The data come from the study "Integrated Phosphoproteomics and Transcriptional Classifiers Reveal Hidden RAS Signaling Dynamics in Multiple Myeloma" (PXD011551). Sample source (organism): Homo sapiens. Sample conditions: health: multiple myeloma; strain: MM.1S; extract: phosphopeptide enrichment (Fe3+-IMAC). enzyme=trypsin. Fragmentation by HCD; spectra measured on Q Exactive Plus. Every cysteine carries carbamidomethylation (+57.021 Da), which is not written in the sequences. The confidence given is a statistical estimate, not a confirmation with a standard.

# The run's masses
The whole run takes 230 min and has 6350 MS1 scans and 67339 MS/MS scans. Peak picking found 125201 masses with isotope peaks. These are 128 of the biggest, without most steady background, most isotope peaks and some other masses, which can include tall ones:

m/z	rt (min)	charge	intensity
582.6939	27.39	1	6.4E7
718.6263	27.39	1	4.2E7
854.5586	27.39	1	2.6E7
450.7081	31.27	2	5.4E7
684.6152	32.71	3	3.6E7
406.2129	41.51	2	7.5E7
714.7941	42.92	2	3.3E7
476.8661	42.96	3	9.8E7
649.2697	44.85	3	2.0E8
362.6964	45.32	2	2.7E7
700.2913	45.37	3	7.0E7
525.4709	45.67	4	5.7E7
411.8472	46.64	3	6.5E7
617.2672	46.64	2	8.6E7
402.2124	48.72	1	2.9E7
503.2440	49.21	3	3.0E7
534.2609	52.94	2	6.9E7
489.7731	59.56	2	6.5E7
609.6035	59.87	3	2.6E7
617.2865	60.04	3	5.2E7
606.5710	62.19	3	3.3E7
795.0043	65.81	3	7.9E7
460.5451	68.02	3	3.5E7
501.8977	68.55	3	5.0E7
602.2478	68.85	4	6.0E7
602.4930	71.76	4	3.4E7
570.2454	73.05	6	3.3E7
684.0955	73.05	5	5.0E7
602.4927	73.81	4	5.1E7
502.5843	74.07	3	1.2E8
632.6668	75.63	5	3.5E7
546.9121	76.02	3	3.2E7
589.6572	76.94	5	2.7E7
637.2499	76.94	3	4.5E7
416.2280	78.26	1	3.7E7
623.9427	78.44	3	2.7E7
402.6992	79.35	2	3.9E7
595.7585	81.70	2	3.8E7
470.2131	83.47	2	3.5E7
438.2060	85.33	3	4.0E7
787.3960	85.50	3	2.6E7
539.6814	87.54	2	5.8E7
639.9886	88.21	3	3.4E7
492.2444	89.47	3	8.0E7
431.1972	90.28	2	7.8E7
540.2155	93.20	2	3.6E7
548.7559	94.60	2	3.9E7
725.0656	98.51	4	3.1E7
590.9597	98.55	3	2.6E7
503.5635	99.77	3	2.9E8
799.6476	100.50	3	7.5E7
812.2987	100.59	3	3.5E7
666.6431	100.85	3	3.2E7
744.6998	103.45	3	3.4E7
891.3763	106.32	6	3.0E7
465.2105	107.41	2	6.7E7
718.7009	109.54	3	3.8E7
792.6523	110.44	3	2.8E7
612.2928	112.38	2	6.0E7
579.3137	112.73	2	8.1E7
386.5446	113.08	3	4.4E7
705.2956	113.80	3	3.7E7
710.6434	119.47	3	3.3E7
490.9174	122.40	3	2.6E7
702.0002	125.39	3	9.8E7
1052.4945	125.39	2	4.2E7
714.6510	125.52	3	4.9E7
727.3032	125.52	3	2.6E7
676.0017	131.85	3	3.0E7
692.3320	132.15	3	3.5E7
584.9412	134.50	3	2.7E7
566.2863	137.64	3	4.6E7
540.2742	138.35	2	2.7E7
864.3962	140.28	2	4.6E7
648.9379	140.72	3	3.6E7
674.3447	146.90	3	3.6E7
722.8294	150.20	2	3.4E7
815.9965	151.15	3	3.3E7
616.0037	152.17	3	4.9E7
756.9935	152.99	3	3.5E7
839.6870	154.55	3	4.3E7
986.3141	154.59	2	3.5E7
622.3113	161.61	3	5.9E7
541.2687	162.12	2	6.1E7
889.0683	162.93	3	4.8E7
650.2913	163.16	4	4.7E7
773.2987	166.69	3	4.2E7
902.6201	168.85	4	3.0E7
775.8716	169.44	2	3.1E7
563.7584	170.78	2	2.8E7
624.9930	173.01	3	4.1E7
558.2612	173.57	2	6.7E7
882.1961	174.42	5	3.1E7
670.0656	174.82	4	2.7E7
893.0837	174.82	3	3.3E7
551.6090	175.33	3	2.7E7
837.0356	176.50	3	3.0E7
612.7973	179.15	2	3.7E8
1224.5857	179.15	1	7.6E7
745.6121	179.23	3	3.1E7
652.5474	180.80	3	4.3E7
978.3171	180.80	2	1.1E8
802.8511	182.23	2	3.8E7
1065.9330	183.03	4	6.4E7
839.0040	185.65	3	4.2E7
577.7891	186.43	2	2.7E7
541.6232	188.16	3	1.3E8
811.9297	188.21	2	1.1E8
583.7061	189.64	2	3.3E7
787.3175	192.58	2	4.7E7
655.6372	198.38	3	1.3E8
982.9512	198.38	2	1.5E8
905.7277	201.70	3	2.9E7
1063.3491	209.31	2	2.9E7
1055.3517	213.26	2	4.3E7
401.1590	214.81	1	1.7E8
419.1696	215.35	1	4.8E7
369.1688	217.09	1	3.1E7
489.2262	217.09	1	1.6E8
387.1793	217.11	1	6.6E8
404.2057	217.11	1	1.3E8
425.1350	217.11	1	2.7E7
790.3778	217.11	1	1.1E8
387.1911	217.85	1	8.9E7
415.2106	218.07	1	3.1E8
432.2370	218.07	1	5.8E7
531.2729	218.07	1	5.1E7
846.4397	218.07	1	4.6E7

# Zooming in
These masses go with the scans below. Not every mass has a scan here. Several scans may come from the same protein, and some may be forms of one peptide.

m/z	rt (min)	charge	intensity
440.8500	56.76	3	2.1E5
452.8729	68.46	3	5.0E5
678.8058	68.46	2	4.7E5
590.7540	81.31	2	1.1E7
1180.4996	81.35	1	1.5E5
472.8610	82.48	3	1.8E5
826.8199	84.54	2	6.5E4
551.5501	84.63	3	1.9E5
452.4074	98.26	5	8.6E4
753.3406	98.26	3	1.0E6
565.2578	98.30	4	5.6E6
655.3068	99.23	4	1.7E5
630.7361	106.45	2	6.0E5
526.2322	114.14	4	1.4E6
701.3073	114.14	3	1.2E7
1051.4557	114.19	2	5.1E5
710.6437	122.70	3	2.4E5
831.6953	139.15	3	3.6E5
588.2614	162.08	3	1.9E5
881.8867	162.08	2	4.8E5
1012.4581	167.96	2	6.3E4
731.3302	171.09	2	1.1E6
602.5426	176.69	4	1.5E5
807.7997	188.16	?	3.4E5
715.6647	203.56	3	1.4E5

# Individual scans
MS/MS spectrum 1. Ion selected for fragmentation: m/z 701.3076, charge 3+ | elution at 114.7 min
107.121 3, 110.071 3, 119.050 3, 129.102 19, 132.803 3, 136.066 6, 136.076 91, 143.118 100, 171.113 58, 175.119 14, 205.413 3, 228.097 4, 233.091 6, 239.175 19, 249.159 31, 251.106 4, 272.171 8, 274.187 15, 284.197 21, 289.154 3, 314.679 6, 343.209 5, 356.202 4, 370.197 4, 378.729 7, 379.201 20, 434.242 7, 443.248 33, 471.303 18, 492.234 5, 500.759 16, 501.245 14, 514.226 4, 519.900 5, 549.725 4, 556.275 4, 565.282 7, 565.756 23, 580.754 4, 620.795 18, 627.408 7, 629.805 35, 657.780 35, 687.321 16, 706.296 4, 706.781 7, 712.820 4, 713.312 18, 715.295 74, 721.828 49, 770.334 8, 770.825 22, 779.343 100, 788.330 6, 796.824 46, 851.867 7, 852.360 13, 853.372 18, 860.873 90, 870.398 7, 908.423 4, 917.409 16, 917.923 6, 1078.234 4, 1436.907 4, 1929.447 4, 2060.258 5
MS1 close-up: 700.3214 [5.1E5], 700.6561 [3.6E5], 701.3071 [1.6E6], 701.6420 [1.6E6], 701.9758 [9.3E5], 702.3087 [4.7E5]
Putative IDs:
1. GLLYDS(ph)DEEDEERPARK	near certain
From: DNA replication licensing factor MCM2 (MCM2, P49736)
Matched peaks: {"129.102": "y1-18", "136.076": "imm(Y)", "143.118": "a2", "171.113": "b2", "284.197": "b3", "378.729": "y6^2+", "434.242": "y7-18^2+", "443.248": "y7^2+", "471.303": "y4", "500.759": "y8^2+", "556.275": "y9-18^2+", "565.282": "y9^2+", "620.795": "y10-18^2+", "627.408": "y5", "629.805": "y10^2+", "687.321": "y11^2+", "721.828": "y12-98^2+", "770.825": "y12^2+", "779.343": "y13-98^2+", "860.873": "y14-98^2+", "917.409": "y15-98^2+"}

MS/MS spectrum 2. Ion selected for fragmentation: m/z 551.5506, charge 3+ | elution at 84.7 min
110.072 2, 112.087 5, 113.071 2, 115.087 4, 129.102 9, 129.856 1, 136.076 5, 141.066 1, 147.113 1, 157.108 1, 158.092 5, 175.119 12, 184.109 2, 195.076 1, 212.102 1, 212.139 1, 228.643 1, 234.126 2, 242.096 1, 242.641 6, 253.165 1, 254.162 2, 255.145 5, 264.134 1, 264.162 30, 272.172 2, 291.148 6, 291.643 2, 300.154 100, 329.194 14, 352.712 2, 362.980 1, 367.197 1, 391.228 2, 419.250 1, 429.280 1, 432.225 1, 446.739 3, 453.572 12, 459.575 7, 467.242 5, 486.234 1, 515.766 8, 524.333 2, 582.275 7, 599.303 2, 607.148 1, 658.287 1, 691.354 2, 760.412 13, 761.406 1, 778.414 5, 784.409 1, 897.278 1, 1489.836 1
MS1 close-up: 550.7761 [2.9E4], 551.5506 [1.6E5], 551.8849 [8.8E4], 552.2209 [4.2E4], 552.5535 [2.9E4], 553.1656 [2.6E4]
Putative IDs:
1. RRGNDPLT(ph)S(ph)S(ph)PGR	very likely
From: DNA replication licensing factor MCM2 (MCM2, P49736)
Matched peaks: {"112.087": "imm(R-17)", "157.108": "b2^2+", "158.092": "y1-17", "175.119": "y1", "234.126": "b4-17^2+", "242.641": "b4^2+", "291.148": "b5-18^2+", "291.643": "b5-17^2+", "300.154": "b5^2+", "329.194": "y3", "446.739": "b8-98^2+", "582.275": "b5-17", "599.303": "b5"}

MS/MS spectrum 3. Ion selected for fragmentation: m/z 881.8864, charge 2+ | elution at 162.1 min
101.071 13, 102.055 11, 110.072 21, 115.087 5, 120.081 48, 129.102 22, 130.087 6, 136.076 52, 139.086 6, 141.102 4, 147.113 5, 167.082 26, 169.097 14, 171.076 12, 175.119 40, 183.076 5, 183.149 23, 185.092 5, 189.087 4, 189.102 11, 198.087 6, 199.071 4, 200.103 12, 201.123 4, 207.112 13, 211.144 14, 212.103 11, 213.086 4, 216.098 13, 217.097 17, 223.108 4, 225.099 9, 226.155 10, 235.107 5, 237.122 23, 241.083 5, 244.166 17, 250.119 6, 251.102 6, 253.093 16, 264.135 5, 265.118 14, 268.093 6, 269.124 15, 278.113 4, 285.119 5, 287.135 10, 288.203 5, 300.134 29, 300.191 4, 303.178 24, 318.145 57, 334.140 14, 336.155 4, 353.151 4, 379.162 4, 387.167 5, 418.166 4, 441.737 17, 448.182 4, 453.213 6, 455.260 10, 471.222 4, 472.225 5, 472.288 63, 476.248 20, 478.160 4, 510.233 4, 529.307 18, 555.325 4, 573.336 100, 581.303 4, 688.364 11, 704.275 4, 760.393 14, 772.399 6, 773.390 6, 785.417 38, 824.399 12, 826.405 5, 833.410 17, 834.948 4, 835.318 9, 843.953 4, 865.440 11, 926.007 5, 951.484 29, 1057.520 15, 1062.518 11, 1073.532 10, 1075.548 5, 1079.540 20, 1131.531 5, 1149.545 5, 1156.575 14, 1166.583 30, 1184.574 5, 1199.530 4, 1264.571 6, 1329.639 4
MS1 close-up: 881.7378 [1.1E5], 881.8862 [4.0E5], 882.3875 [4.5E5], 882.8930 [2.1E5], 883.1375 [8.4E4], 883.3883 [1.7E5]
Putative IDs:
1. FSTYSQS(ph)PPDTPSLR	near certain
From: Rho family-interacting cell polarization regulator 1 (RIPOR1, Q6ZS17)
Matched peaks: {"101.071": "imm(Q)", "120.081": "imm(F)", "136.076": "imm(Y)", "167.082": "internal PS-18", "171.076": "internal ST-18", "175.119": "y1", "185.092": "internal PS", "189.087": "internal ST", "198.087": "internal SQ-18", "201.123": "internal SL", "207.112": "a2", "213.086": "internal PD", "216.098": "internal SQ", "217.097": "b2-18", "223.108": "internal YS-28", "235.107": "b2", "237.122": "internal TY-28", "251.102": "internal YS", "265.118": "internal TY", "288.203": "y2", "318.145": "b3-18", "336.155": "b3", "379.162": "internal YSQ", "441.737": "y8^2+", "455.260": "y4-17", "472.288": "y4", "476.248": "y9-98^2+", "555.325": "y5-18", "573.336": "y5", "688.364": "y6", "785.417": "y7", "865.440": "y8-17", "951.484": "y9-98", "1079.540": "y10-98", "1166.583": "y11-98", "1329.639": "y12-98"}

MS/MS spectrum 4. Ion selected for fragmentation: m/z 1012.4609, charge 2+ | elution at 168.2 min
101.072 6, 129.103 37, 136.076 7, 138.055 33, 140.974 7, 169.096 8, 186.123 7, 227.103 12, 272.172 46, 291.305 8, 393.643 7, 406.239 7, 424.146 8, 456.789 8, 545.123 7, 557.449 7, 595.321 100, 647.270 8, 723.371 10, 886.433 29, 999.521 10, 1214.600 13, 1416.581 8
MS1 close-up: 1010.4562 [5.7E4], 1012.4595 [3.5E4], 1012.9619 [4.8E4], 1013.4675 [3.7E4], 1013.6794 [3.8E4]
Putative IDs:
1. ASQS(ph)AGDINTIYQPPEPR	toss-up
2. AS(ph)QSAGDINTIYQPPEPR	long shot
From: Mitogen-activated protein kinase kinase kinase 3 (MAP3K3, Q99759)
Matched peaks (top candidate): {"136.076": "imm(Y)", "227.103": "internal PE", "272.172": "y2", "595.321": "y5", "723.371": "y6", "886.433": "y7", "999.521": "y8", "1214.600": "y10"}

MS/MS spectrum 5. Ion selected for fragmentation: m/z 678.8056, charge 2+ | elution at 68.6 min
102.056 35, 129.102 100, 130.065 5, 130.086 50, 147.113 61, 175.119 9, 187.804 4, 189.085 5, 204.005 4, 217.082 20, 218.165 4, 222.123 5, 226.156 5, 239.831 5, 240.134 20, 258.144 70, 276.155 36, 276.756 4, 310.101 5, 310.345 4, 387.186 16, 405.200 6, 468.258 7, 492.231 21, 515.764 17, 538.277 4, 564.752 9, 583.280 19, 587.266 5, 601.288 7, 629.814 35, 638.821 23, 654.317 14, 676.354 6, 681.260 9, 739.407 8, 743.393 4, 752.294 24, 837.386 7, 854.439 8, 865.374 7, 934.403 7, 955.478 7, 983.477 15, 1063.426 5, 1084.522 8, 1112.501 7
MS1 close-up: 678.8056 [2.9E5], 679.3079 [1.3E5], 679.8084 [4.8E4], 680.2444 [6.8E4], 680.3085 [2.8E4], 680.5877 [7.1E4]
Putative IDs:
1. IDRT(ph)DAISEEK	near certain
From: Small COPII coat GTPase SAR1A (SAR1A, Q9NR31)
Matched peaks: {"102.056": "imm(E)", "129.102": "y1-18", "130.086": "y1-17", "147.113": "y1", "189.085": "internal SE-28", "217.082": "internal SE", "258.144": "y2-18", "276.155": "y2", "387.186": "y3-18", "405.200": "y3", "468.258": "b4-98", "492.231": "y4", "515.764": "y9-98^2+", "564.752": "y9^2+", "583.280": "b5-98", "629.814": "prec-98^2+", "654.317": "b6-98", "676.354": "y6", "681.260": "b5", "752.294": "b6", "837.386": "a7", "854.439": "b8-98", "865.374": "b7", "934.403": "b8-18", "983.477": "b9-98", "1063.426": "b9-18", "1112.501": "b10-98"}

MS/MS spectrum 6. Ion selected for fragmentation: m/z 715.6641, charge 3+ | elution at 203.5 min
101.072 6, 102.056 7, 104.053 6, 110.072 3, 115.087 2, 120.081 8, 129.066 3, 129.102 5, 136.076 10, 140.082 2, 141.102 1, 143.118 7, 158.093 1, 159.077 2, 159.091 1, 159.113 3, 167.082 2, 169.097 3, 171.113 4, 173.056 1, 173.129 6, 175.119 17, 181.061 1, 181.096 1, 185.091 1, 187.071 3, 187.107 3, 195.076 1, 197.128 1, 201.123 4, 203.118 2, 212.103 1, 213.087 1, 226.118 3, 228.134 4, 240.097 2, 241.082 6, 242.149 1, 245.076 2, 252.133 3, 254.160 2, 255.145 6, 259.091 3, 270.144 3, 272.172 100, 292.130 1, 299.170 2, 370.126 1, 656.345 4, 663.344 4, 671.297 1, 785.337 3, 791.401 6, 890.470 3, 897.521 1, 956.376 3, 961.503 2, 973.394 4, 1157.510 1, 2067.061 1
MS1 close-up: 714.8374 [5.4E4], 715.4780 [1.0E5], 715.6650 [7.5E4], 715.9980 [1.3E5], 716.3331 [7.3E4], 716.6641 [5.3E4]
Putative IDs:
1. SLS(ph)TNGENMGLAVQYLDPR	likely
2. SLST(ph)NGENMGLAVQYLDPR	long shot
3. S(ph)LSTNGENMGLAVQYLDPR	long shot
From: Mitogen-activated protein kinase kinase kinase 3 (MAP3K3, Q99759)
Matched peaks (top candidate): {"101.072": "imm(Q)", "102.056": "imm(E)", "104.053": "imm(M)", "136.076": "imm(Y)", "143.118": "internal GL-28", "158.093": "y1-17", "159.077": "internal GE-28", "171.113": "internal GL", "173.129": "a2", "175.119": "y1", "185.091": "internal DP-28", "187.071": "internal GE", "201.123": "b2", "213.087": "internal DP", "228.134": "internal VQ", "242.149": "internal GLA", "254.160": "y2-18", "255.145": "y2-17", "270.144": "b3-98", "272.172": "y2", "292.130": "internal QY", "299.170": "internal AVQ", "663.344": "y5", "671.297": "b7-98", "785.337": "b8-98", "791.401": "y6", "890.470": "y7", "961.503": "y8", "973.394": "b10-98", "1157.510": "b12-98"}

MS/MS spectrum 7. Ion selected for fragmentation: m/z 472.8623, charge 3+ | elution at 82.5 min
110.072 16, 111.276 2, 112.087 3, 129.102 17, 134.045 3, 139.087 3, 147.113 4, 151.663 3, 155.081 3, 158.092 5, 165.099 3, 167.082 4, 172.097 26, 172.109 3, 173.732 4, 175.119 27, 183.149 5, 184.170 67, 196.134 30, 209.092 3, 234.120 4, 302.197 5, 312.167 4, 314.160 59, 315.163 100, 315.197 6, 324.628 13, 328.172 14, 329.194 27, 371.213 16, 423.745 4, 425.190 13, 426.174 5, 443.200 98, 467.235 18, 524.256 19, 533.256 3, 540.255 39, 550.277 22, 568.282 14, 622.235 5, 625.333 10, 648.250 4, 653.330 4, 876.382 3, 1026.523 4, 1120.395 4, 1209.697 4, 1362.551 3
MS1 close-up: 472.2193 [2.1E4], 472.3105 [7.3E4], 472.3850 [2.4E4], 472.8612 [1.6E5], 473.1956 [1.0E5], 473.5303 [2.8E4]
Putative IDs:
1. RGNDPLT(ph)SS(ph)PGR	toss-up
2. RGNDPLTS(ph)S(ph)PGR	long shot
3. RGNDPLT(ph)S(ph)SPGR	long shot
From: DNA replication licensing factor MCM2 (MCM2, P49736)
Matched peaks (top candidate): {"112.087": "imm(R-17)", "158.092": "y1-17", "165.099": "y3^2+", "175.119": "y1", "312.167": "y3-17", "328.172": "b3", "329.194": "y3", "425.190": "b4-18", "426.174": "b4-17", "443.200": "b4", "540.255": "b5", "622.235": "y11-17^2+", "653.330": "b6", "876.382": "y8-98"}

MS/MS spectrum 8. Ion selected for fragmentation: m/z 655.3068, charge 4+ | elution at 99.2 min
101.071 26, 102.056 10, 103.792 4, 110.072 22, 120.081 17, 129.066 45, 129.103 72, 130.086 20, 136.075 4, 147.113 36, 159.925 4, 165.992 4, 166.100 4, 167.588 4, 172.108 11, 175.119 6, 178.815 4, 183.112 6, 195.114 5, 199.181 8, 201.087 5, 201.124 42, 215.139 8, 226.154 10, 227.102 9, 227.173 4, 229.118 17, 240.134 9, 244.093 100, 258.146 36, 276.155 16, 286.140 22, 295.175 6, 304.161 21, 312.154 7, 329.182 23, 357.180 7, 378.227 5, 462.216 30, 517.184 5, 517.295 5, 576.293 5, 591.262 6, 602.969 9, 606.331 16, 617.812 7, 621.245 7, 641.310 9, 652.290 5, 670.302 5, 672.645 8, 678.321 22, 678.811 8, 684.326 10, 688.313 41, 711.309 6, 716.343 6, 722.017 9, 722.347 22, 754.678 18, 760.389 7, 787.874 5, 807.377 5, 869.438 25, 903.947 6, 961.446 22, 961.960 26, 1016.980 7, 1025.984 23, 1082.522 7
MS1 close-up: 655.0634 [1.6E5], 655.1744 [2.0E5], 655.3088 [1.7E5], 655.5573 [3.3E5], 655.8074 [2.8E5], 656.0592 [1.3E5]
Putative IDs:
1. AGDLLEDS(ph)PKRPKEAENPEGEEK	near certain
From: Hepatoma-derived growth factor (HDGF, P51858)
Matched peaks: {"101.071": "a2", "102.056": "imm(E)", "129.066": "b2", "129.103": "y1-18", "130.086": "y1-17", "147.113": "y1", "201.087": "internal EA", "201.124": "internal DL-28", "226.154": "internal PK", "227.102": "internal PE", "229.118": "internal DL", "244.093": "b3", "258.146": "y2-18", "276.155": "y2", "286.140": "internal GDL", "329.182": "a4", "357.180": "b4", "462.216": "y4", "591.262": "y5", "670.302": "y6-18", "678.811": "y12^2+", "688.313": "y6", "754.678": "y19^3+", "869.438": "y15^2+", "903.947": "y16-98^2+", "1025.984": "y18-98^2+", "1082.522": "y19-98^2+"}

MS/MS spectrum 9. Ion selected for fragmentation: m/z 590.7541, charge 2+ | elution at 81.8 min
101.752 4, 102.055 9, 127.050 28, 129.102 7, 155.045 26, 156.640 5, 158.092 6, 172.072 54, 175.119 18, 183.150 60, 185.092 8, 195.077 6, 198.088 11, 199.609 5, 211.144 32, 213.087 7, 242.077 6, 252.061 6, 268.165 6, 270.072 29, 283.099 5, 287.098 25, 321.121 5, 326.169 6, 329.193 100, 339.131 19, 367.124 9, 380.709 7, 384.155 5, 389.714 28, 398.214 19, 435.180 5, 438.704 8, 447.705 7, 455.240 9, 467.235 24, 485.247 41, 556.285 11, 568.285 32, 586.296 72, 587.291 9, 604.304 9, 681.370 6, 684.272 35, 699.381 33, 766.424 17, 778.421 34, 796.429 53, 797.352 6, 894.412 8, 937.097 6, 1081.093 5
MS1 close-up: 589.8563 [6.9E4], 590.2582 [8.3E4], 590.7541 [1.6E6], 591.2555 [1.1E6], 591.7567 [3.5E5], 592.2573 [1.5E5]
Putative IDs:
1. GNDPLTSS(ph)PGR	near certain
From: DNA replication licensing factor MCM2 (MCM2, P49736)
Matched peaks: {"155.045": "b2-17", "158.092": "y1-17", "172.072": "b2", "175.119": "y1", "183.150": "internal PL-28", "185.092": "internal DP-28", "211.144": "internal PL", "213.087": "internal DP", "270.072": "b3-17", "287.098": "b3", "326.169": "internal DPL", "329.193": "y3", "367.124": "b4-17", "384.155": "b4", "398.214": "y4-98", "438.704": "y8-18^2+", "447.705": "y8^2+", "485.247": "y5-98", "586.296": "y6-98", "684.272": "y6", "699.381": "y7-98", "796.429": "y8-98", "797.352": "y7", "894.412": "y8"}

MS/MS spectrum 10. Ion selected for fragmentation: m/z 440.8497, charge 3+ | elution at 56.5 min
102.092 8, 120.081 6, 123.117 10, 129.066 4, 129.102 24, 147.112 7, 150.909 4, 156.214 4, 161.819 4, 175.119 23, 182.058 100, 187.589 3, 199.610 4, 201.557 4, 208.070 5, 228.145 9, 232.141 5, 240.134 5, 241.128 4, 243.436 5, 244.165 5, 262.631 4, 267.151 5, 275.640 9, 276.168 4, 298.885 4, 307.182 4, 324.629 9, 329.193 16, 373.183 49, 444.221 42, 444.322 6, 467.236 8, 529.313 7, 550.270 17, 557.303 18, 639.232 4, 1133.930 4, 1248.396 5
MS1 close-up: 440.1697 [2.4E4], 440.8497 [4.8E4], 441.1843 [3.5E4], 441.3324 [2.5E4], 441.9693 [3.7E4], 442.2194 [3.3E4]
Putative IDs:
1. RTDALTS(ph)S(ph)PGR	toss-up
2. RTDALT(ph)SS(ph)PGR	long shot
3. RTDALT(ph)S(ph)SPGR	long shot
From: DNA replication licensing factor MCM2 (MCM2, P49736)
Matched peaks (top candidate): {"175.119": "y1", "199.610": "y4-98^2+", "232.141": "y2", "241.128": "b2-17", "329.193": "y3", "373.183": "b3", "444.221": "b4", "529.313": "a5", "557.303": "b5"}

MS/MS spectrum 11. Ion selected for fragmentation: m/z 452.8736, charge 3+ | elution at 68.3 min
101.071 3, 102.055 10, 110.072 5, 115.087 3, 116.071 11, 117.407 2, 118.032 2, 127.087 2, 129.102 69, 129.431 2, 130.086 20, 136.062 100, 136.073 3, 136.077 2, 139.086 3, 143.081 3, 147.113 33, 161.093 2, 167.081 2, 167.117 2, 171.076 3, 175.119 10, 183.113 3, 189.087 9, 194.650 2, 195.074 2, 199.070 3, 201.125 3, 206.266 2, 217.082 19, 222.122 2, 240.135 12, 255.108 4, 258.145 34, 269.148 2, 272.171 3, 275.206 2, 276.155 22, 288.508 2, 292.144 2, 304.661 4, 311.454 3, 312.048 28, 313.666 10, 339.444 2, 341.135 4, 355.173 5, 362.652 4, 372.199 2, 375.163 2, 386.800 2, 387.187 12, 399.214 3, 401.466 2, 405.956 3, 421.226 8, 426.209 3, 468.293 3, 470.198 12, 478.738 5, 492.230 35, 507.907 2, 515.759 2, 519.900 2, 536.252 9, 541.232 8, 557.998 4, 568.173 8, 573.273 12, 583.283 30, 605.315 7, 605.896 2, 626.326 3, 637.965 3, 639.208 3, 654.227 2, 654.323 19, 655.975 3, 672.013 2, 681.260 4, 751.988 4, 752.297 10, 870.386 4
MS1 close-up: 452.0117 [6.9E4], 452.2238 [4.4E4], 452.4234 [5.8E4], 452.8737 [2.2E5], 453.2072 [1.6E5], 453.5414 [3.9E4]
The same neutral mass as scan 5, in a different charge state and at about the same time. The peaks in common include that scan's b5, b6, y1, y2 and y4.
Putative IDs:
1. IDRT(ph)DAISEEK	near certain
From: Small COPII coat GTPase SAR1A (SAR1A, Q9NR31)
Matched peaks: {"102.055": "imm(E)", "129.102": "y1-18", "130.086": "y1-17", "147.113": "y1", "201.125": "a2", "258.145": "y2-18", "276.155": "y2", "292.144": "b5-98^2+", "341.135": "b5^2+", "387.187": "y3-18", "492.230": "y4", "515.759": "y9-98^2+", "541.232": "b9^2+", "568.173": "internal DRT(ph)D", "573.273": "y10-98^2+", "583.283": "b5-98", "605.315": "y5", "654.323": "b6-98", "681.260": "b5", "752.297": "b6"}

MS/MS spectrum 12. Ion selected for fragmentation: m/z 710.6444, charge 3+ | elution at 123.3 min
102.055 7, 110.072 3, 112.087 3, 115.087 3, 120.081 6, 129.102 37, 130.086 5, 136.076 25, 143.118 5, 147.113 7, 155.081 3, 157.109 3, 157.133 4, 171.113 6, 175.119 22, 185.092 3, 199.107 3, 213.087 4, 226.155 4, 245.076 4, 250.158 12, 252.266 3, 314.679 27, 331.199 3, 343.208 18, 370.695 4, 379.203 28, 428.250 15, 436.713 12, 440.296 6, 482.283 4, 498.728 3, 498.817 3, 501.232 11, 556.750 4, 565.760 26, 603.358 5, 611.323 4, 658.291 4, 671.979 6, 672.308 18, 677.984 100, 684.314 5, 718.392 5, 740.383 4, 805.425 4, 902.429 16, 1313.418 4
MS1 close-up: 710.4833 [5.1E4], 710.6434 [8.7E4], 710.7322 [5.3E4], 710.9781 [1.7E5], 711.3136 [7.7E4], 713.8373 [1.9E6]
Putative IDs:
1. RGLLYDS(ph)DEEDEERPAR	near certain
From: DNA replication licensing factor MCM2 (MCM2, P49736)
Matched peaks: {"102.055": "imm(E)", "112.087": "imm(R-17)", "136.076": "imm(Y)", "143.118": "internal GL-28", "157.109": "y1-18", "171.113": "internal GL", "175.119": "y1", "245.076": "internal DE", "250.158": "y4^2+", "314.679": "y5^2+", "343.208": "y3", "370.695": "y6-17^2+", "379.203": "y6^2+", "436.713": "y7^2+", "440.296": "b4", "482.283": "y4-17", "501.232": "y8^2+", "556.750": "y9-18^2+", "565.760": "y9^2+", "603.358": "b5", "611.323": "y5-17", "677.984": "prec-98^3+", "718.392": "b6", "902.429": "b8-98"}

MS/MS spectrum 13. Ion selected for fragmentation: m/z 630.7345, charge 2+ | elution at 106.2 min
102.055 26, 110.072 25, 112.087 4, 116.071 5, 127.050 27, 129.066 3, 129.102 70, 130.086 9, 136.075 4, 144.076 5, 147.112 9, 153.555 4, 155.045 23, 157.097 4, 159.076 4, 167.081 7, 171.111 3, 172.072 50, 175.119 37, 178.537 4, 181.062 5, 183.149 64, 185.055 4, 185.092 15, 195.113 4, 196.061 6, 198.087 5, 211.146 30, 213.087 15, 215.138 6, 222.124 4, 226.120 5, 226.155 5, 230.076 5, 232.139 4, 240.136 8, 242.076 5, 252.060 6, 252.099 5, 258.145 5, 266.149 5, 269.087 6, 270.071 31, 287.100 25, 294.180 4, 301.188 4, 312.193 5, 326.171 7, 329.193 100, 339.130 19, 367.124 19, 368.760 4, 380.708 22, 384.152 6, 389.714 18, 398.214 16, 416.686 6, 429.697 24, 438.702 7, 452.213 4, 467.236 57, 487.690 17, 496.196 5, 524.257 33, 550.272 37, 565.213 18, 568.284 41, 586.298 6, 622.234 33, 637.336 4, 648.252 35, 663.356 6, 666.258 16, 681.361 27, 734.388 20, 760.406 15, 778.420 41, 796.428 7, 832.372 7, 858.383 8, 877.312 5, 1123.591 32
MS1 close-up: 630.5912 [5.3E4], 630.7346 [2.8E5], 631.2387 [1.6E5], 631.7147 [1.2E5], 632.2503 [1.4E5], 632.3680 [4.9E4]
Compared with scan 9, this peptide measures about 79.96 Da heavier. Recurring here: scan 9's b2, b3, b4, y1 and y3. Shifted by that mass, divided by the ion's charge: scan 9's y7 to 877.312, y8^2+ to 487.690.
Putative IDs:
1. GNDPLTS(ph)S(ph)PGR	very likely
From: DNA replication licensing factor MCM2 (MCM2, P49736)
Matched peaks: {"112.087": "imm(R-17)", "144.076": "a2", "155.045": "b2-17", "172.072": "b2", "175.119": "y1", "232.139": "y2", "269.087": "b3-18", "270.071": "b3-17", "287.100": "b3", "294.180": "internal PLT-18", "312.193": "internal PLT", "326.171": "internal DPL", "329.193": "y3", "367.124": "b4-17", "384.152": "b4", "398.214": "y4-98", "438.702": "y8-98^2+", "487.690": "y8^2+", "496.196": "y4", "565.213": "y5-98", "666.258": "y6-98", "877.312": "y7"}

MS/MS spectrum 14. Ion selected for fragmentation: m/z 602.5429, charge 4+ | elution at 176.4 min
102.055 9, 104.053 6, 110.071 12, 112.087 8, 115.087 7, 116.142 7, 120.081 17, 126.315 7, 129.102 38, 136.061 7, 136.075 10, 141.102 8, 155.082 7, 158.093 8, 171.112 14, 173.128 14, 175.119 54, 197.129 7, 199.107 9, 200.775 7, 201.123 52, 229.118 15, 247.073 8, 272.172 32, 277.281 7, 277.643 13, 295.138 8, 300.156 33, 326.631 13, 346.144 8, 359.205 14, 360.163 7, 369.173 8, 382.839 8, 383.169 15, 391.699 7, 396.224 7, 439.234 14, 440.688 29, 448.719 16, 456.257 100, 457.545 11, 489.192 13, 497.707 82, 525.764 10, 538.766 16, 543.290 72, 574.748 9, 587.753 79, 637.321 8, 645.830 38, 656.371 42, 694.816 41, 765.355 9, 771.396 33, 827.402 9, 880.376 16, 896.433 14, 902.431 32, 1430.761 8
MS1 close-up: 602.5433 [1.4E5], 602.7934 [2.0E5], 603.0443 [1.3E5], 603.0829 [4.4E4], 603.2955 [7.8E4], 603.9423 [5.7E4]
Putative IDs:
1. RRGS(ph)DIDNPTLTVMDISPPSR	near certain
From: Mitogen-activated protein kinase kinase kinase 2 (MAP3K2, Q9Y2U5)
Matched peaks: {"104.053": "imm(M)", "112.087": "imm(R-17)", "158.093": "y1-17", "171.112": "internal PT-28", "173.128": "internal TV-28", "175.119": "y1", "199.107": "internal PT", "201.123": "internal TV", "229.118": "internal DI", "247.073": "internal MD", "277.643": "b5-98^2+", "326.631": "b5^2+", "346.144": "internal VMD", "359.205": "y3", "383.169": "b6^2+", "391.699": "b7-98^2+", "439.234": "y4-17", "440.688": "b7^2+", "448.719": "b8-98^2+", "456.257": "y4", "489.192": "b8-17^2+", "497.707": "b8^2+", "543.290": "y5", "587.753": "b10-18^2+", "656.371": "y6", "694.816": "b12-18^2+", "771.396": "y7", "827.402": "b15-98^2+", "880.376": "b7", "896.433": "b8-98", "902.431": "y8"}

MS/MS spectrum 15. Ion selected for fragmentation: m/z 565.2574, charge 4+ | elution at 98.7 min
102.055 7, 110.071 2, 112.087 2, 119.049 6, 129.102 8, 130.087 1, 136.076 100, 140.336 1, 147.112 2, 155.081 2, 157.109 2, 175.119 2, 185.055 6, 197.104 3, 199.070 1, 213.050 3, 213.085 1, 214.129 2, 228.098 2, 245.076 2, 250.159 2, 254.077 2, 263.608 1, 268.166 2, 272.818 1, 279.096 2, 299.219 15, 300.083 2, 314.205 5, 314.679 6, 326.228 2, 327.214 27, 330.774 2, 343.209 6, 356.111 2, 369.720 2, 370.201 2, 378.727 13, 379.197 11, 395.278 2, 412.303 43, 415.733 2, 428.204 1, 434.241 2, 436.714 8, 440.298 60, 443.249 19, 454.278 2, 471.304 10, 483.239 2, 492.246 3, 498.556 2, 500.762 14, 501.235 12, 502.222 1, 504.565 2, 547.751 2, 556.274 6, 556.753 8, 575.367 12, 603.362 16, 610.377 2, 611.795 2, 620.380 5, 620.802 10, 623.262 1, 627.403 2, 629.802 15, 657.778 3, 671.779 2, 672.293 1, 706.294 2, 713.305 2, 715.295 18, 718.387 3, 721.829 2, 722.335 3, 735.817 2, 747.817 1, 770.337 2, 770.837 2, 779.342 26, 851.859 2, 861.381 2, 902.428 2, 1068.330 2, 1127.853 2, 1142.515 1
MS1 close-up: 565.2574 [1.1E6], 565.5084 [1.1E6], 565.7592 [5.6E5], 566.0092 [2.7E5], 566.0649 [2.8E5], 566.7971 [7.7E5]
Relative to scan 12, this peptide measures about 128.09 Da heavier. Shared peaks include scan 12's b4, b5 and b6. Moved by the same mass, divided by the ion's charge: scan 12's y3 to 471.304 (y4 here), y4^2+ to 314.205 (y5^2+ here), y5^2+ to 378.727 (y6^2+ here), y6^2+ to 443.249 (y7^2+ here), y7^2+ to 500.762 (y8^2+ here).
Putative IDs:
1. RGLLYDS(ph)DEEDEERPARK	near certain
From: DNA replication licensing factor MCM2 (MCM2, P49736)
Matched peaks: {"102.055": "imm(E)", "112.087": "imm(R-17)", "129.102": "y1-18", "130.087": "y1-17", "136.076": "imm(Y)", "147.112": "y1", "197.104": "b2-17", "214.129": "b2", "245.076": "internal DE", "279.096": "internal YD", "299.219": "a3", "314.205": "y5^2+", "327.214": "b3", "369.720": "y6-18^2+", "378.727": "y6^2+", "412.303": "a4", "434.241": "y7-18^2+", "440.298": "b4", "443.249": "y7^2+", "454.278": "y4-17", "471.304": "y4", "492.246": "y8-17^2+", "500.762": "y8^2+", "556.274": "y9-18^2+", "575.367": "a5", "603.362": "b5", "610.377": "y5-17", "620.802": "y10-18^2+", "627.403": "y5", "629.802": "y10^2+", "718.387": "b6", "721.829": "y12-98^2+", "779.342": "y13-98^2+", "902.428": "b8-98"}

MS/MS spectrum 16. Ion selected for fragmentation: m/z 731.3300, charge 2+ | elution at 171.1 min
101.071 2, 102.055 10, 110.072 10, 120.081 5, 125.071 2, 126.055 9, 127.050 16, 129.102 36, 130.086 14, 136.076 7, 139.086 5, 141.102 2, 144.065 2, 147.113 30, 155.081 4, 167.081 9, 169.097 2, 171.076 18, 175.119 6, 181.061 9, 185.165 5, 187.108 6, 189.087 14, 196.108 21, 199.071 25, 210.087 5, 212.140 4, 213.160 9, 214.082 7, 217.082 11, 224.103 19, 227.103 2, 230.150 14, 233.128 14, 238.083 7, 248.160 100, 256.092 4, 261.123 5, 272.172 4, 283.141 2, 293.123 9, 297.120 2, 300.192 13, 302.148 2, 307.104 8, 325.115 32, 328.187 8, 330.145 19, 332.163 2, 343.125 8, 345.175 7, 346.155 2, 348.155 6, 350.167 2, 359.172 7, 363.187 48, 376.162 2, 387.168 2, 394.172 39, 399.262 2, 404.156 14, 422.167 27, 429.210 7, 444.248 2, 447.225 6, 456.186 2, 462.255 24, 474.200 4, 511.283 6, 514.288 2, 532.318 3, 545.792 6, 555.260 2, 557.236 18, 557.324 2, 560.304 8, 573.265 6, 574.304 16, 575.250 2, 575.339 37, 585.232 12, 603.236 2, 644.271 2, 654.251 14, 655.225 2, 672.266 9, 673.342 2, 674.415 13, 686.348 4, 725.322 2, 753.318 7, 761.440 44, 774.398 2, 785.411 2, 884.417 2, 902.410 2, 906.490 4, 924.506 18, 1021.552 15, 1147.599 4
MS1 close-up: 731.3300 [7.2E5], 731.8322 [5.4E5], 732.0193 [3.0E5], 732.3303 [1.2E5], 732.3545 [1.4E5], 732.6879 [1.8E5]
Putative IDs:
1. ESGS(ph)PYSVLVDTK	near certain
From: Zinc finger protein 652 (ZNF652, Q9Y2D9)
Matched peaks: {"102.055": "a1", "129.102": "y1-18", "130.086": "y1-17", "136.076": "imm(Y)", "147.113": "y1", "169.097": "internal SV-18", "185.165": "internal VL-28", "187.108": "internal SV", "189.087": "a2", "199.071": "b2-18", "213.160": "internal VL", "217.082": "b2", "230.150": "y2-18", "233.128": "internal PY-28", "248.160": "y2", "256.092": "b3-18", "261.123": "internal PY", "300.192": "internal SVL", "328.187": "internal LVD", "330.145": "internal PYS-18", "343.125": "b4-98", "345.175": "y3-18", "348.155": "internal PYS", "363.187": "y3", "399.262": "internal SVLV", "444.248": "y4-18", "447.225": "internal PYSV", "462.255": "y4", "511.283": "y9^2+", "545.792": "y10-98^2+", "557.324": "y5-18", "560.304": "internal PYSVL", "574.304": "y11-98^2+", "575.339": "y5", "603.236": "b6-98", "674.415": "y6", "761.440": "y7", "906.490": "y8-18", "924.506": "y8", "1021.552": "y9", "1147.599": "y11-98"}

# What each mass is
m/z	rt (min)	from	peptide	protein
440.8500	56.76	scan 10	RTDALTS(ph)S(ph)PGR (site uncertain)	MCM2
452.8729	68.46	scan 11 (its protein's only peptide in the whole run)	IDRT(ph)DAISEEK	SAR1A (rests on one peptide)
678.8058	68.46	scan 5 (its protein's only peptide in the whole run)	IDRT(ph)DAISEEK	SAR1A (rests on one peptide)
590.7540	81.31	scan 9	GNDPLTSS(ph)PGR	MCM2
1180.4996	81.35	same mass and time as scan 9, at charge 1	GNDPLTSS(ph)PGR	MCM2
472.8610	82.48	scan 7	RGNDPLT(ph)SS(ph)PGR (site uncertain)	MCM2
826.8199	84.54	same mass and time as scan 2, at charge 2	RRGNDPLT(ph)S(ph)S(ph)PGR	MCM2
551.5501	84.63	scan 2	RRGNDPLT(ph)S(ph)S(ph)PGR	MCM2
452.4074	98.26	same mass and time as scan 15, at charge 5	RGLLYDS(ph)DEEDEERPARK	MCM2
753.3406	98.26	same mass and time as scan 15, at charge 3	RGLLYDS(ph)DEEDEERPARK	MCM2
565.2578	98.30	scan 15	RGLLYDS(ph)DEEDEERPARK	MCM2
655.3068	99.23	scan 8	AGDLLEDS(ph)PKRPKEAENPEGEEK	HDGF
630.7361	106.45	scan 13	GNDPLTS(ph)S(ph)PGR	MCM2
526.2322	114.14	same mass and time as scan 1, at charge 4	GLLYDS(ph)DEEDEERPARK	MCM2
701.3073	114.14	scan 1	GLLYDS(ph)DEEDEERPARK	MCM2
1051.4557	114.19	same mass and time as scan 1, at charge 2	GLLYDS(ph)DEEDEERPARK	MCM2
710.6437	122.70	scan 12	RGLLYDS(ph)DEEDEERPAR	MCM2
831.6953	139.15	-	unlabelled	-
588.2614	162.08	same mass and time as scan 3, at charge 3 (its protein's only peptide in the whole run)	FSTYSQS(ph)PPDTPSLR	RIPOR1 (rests on one peptide)
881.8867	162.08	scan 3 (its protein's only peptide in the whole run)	FSTYSQS(ph)PPDTPSLR	RIPOR1 (rests on one peptide)
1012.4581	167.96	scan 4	ASQS(ph)AGDINTIYQPPEPR (site uncertain)	MAP3K3
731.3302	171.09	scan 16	ESGS(ph)PYSVLVDTK	ZNF652
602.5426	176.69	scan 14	RRGS(ph)DIDNPTLTVMDISPPSR	MAP3K2
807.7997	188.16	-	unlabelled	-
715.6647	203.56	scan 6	SLS(ph)TNGENMGLAVQYLDPR (site uncertain)	MAP3K3

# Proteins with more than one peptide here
- Scans 1, 2, 7, 9, 10, 12, 13 and 15: 7 peptides of DNA replication licensing factor MCM2 (MCM2, P49736). These scans cover residues 18-30, 34-44 and 133-150 of its 904 residues.
- Scans 4 and 6: 2 peptides of Mitogen-activated protein kinase kinase kinase 3 (MAP3K3, Q99759). These scans cover residues 144-161 and 314-332 of its 626 residues.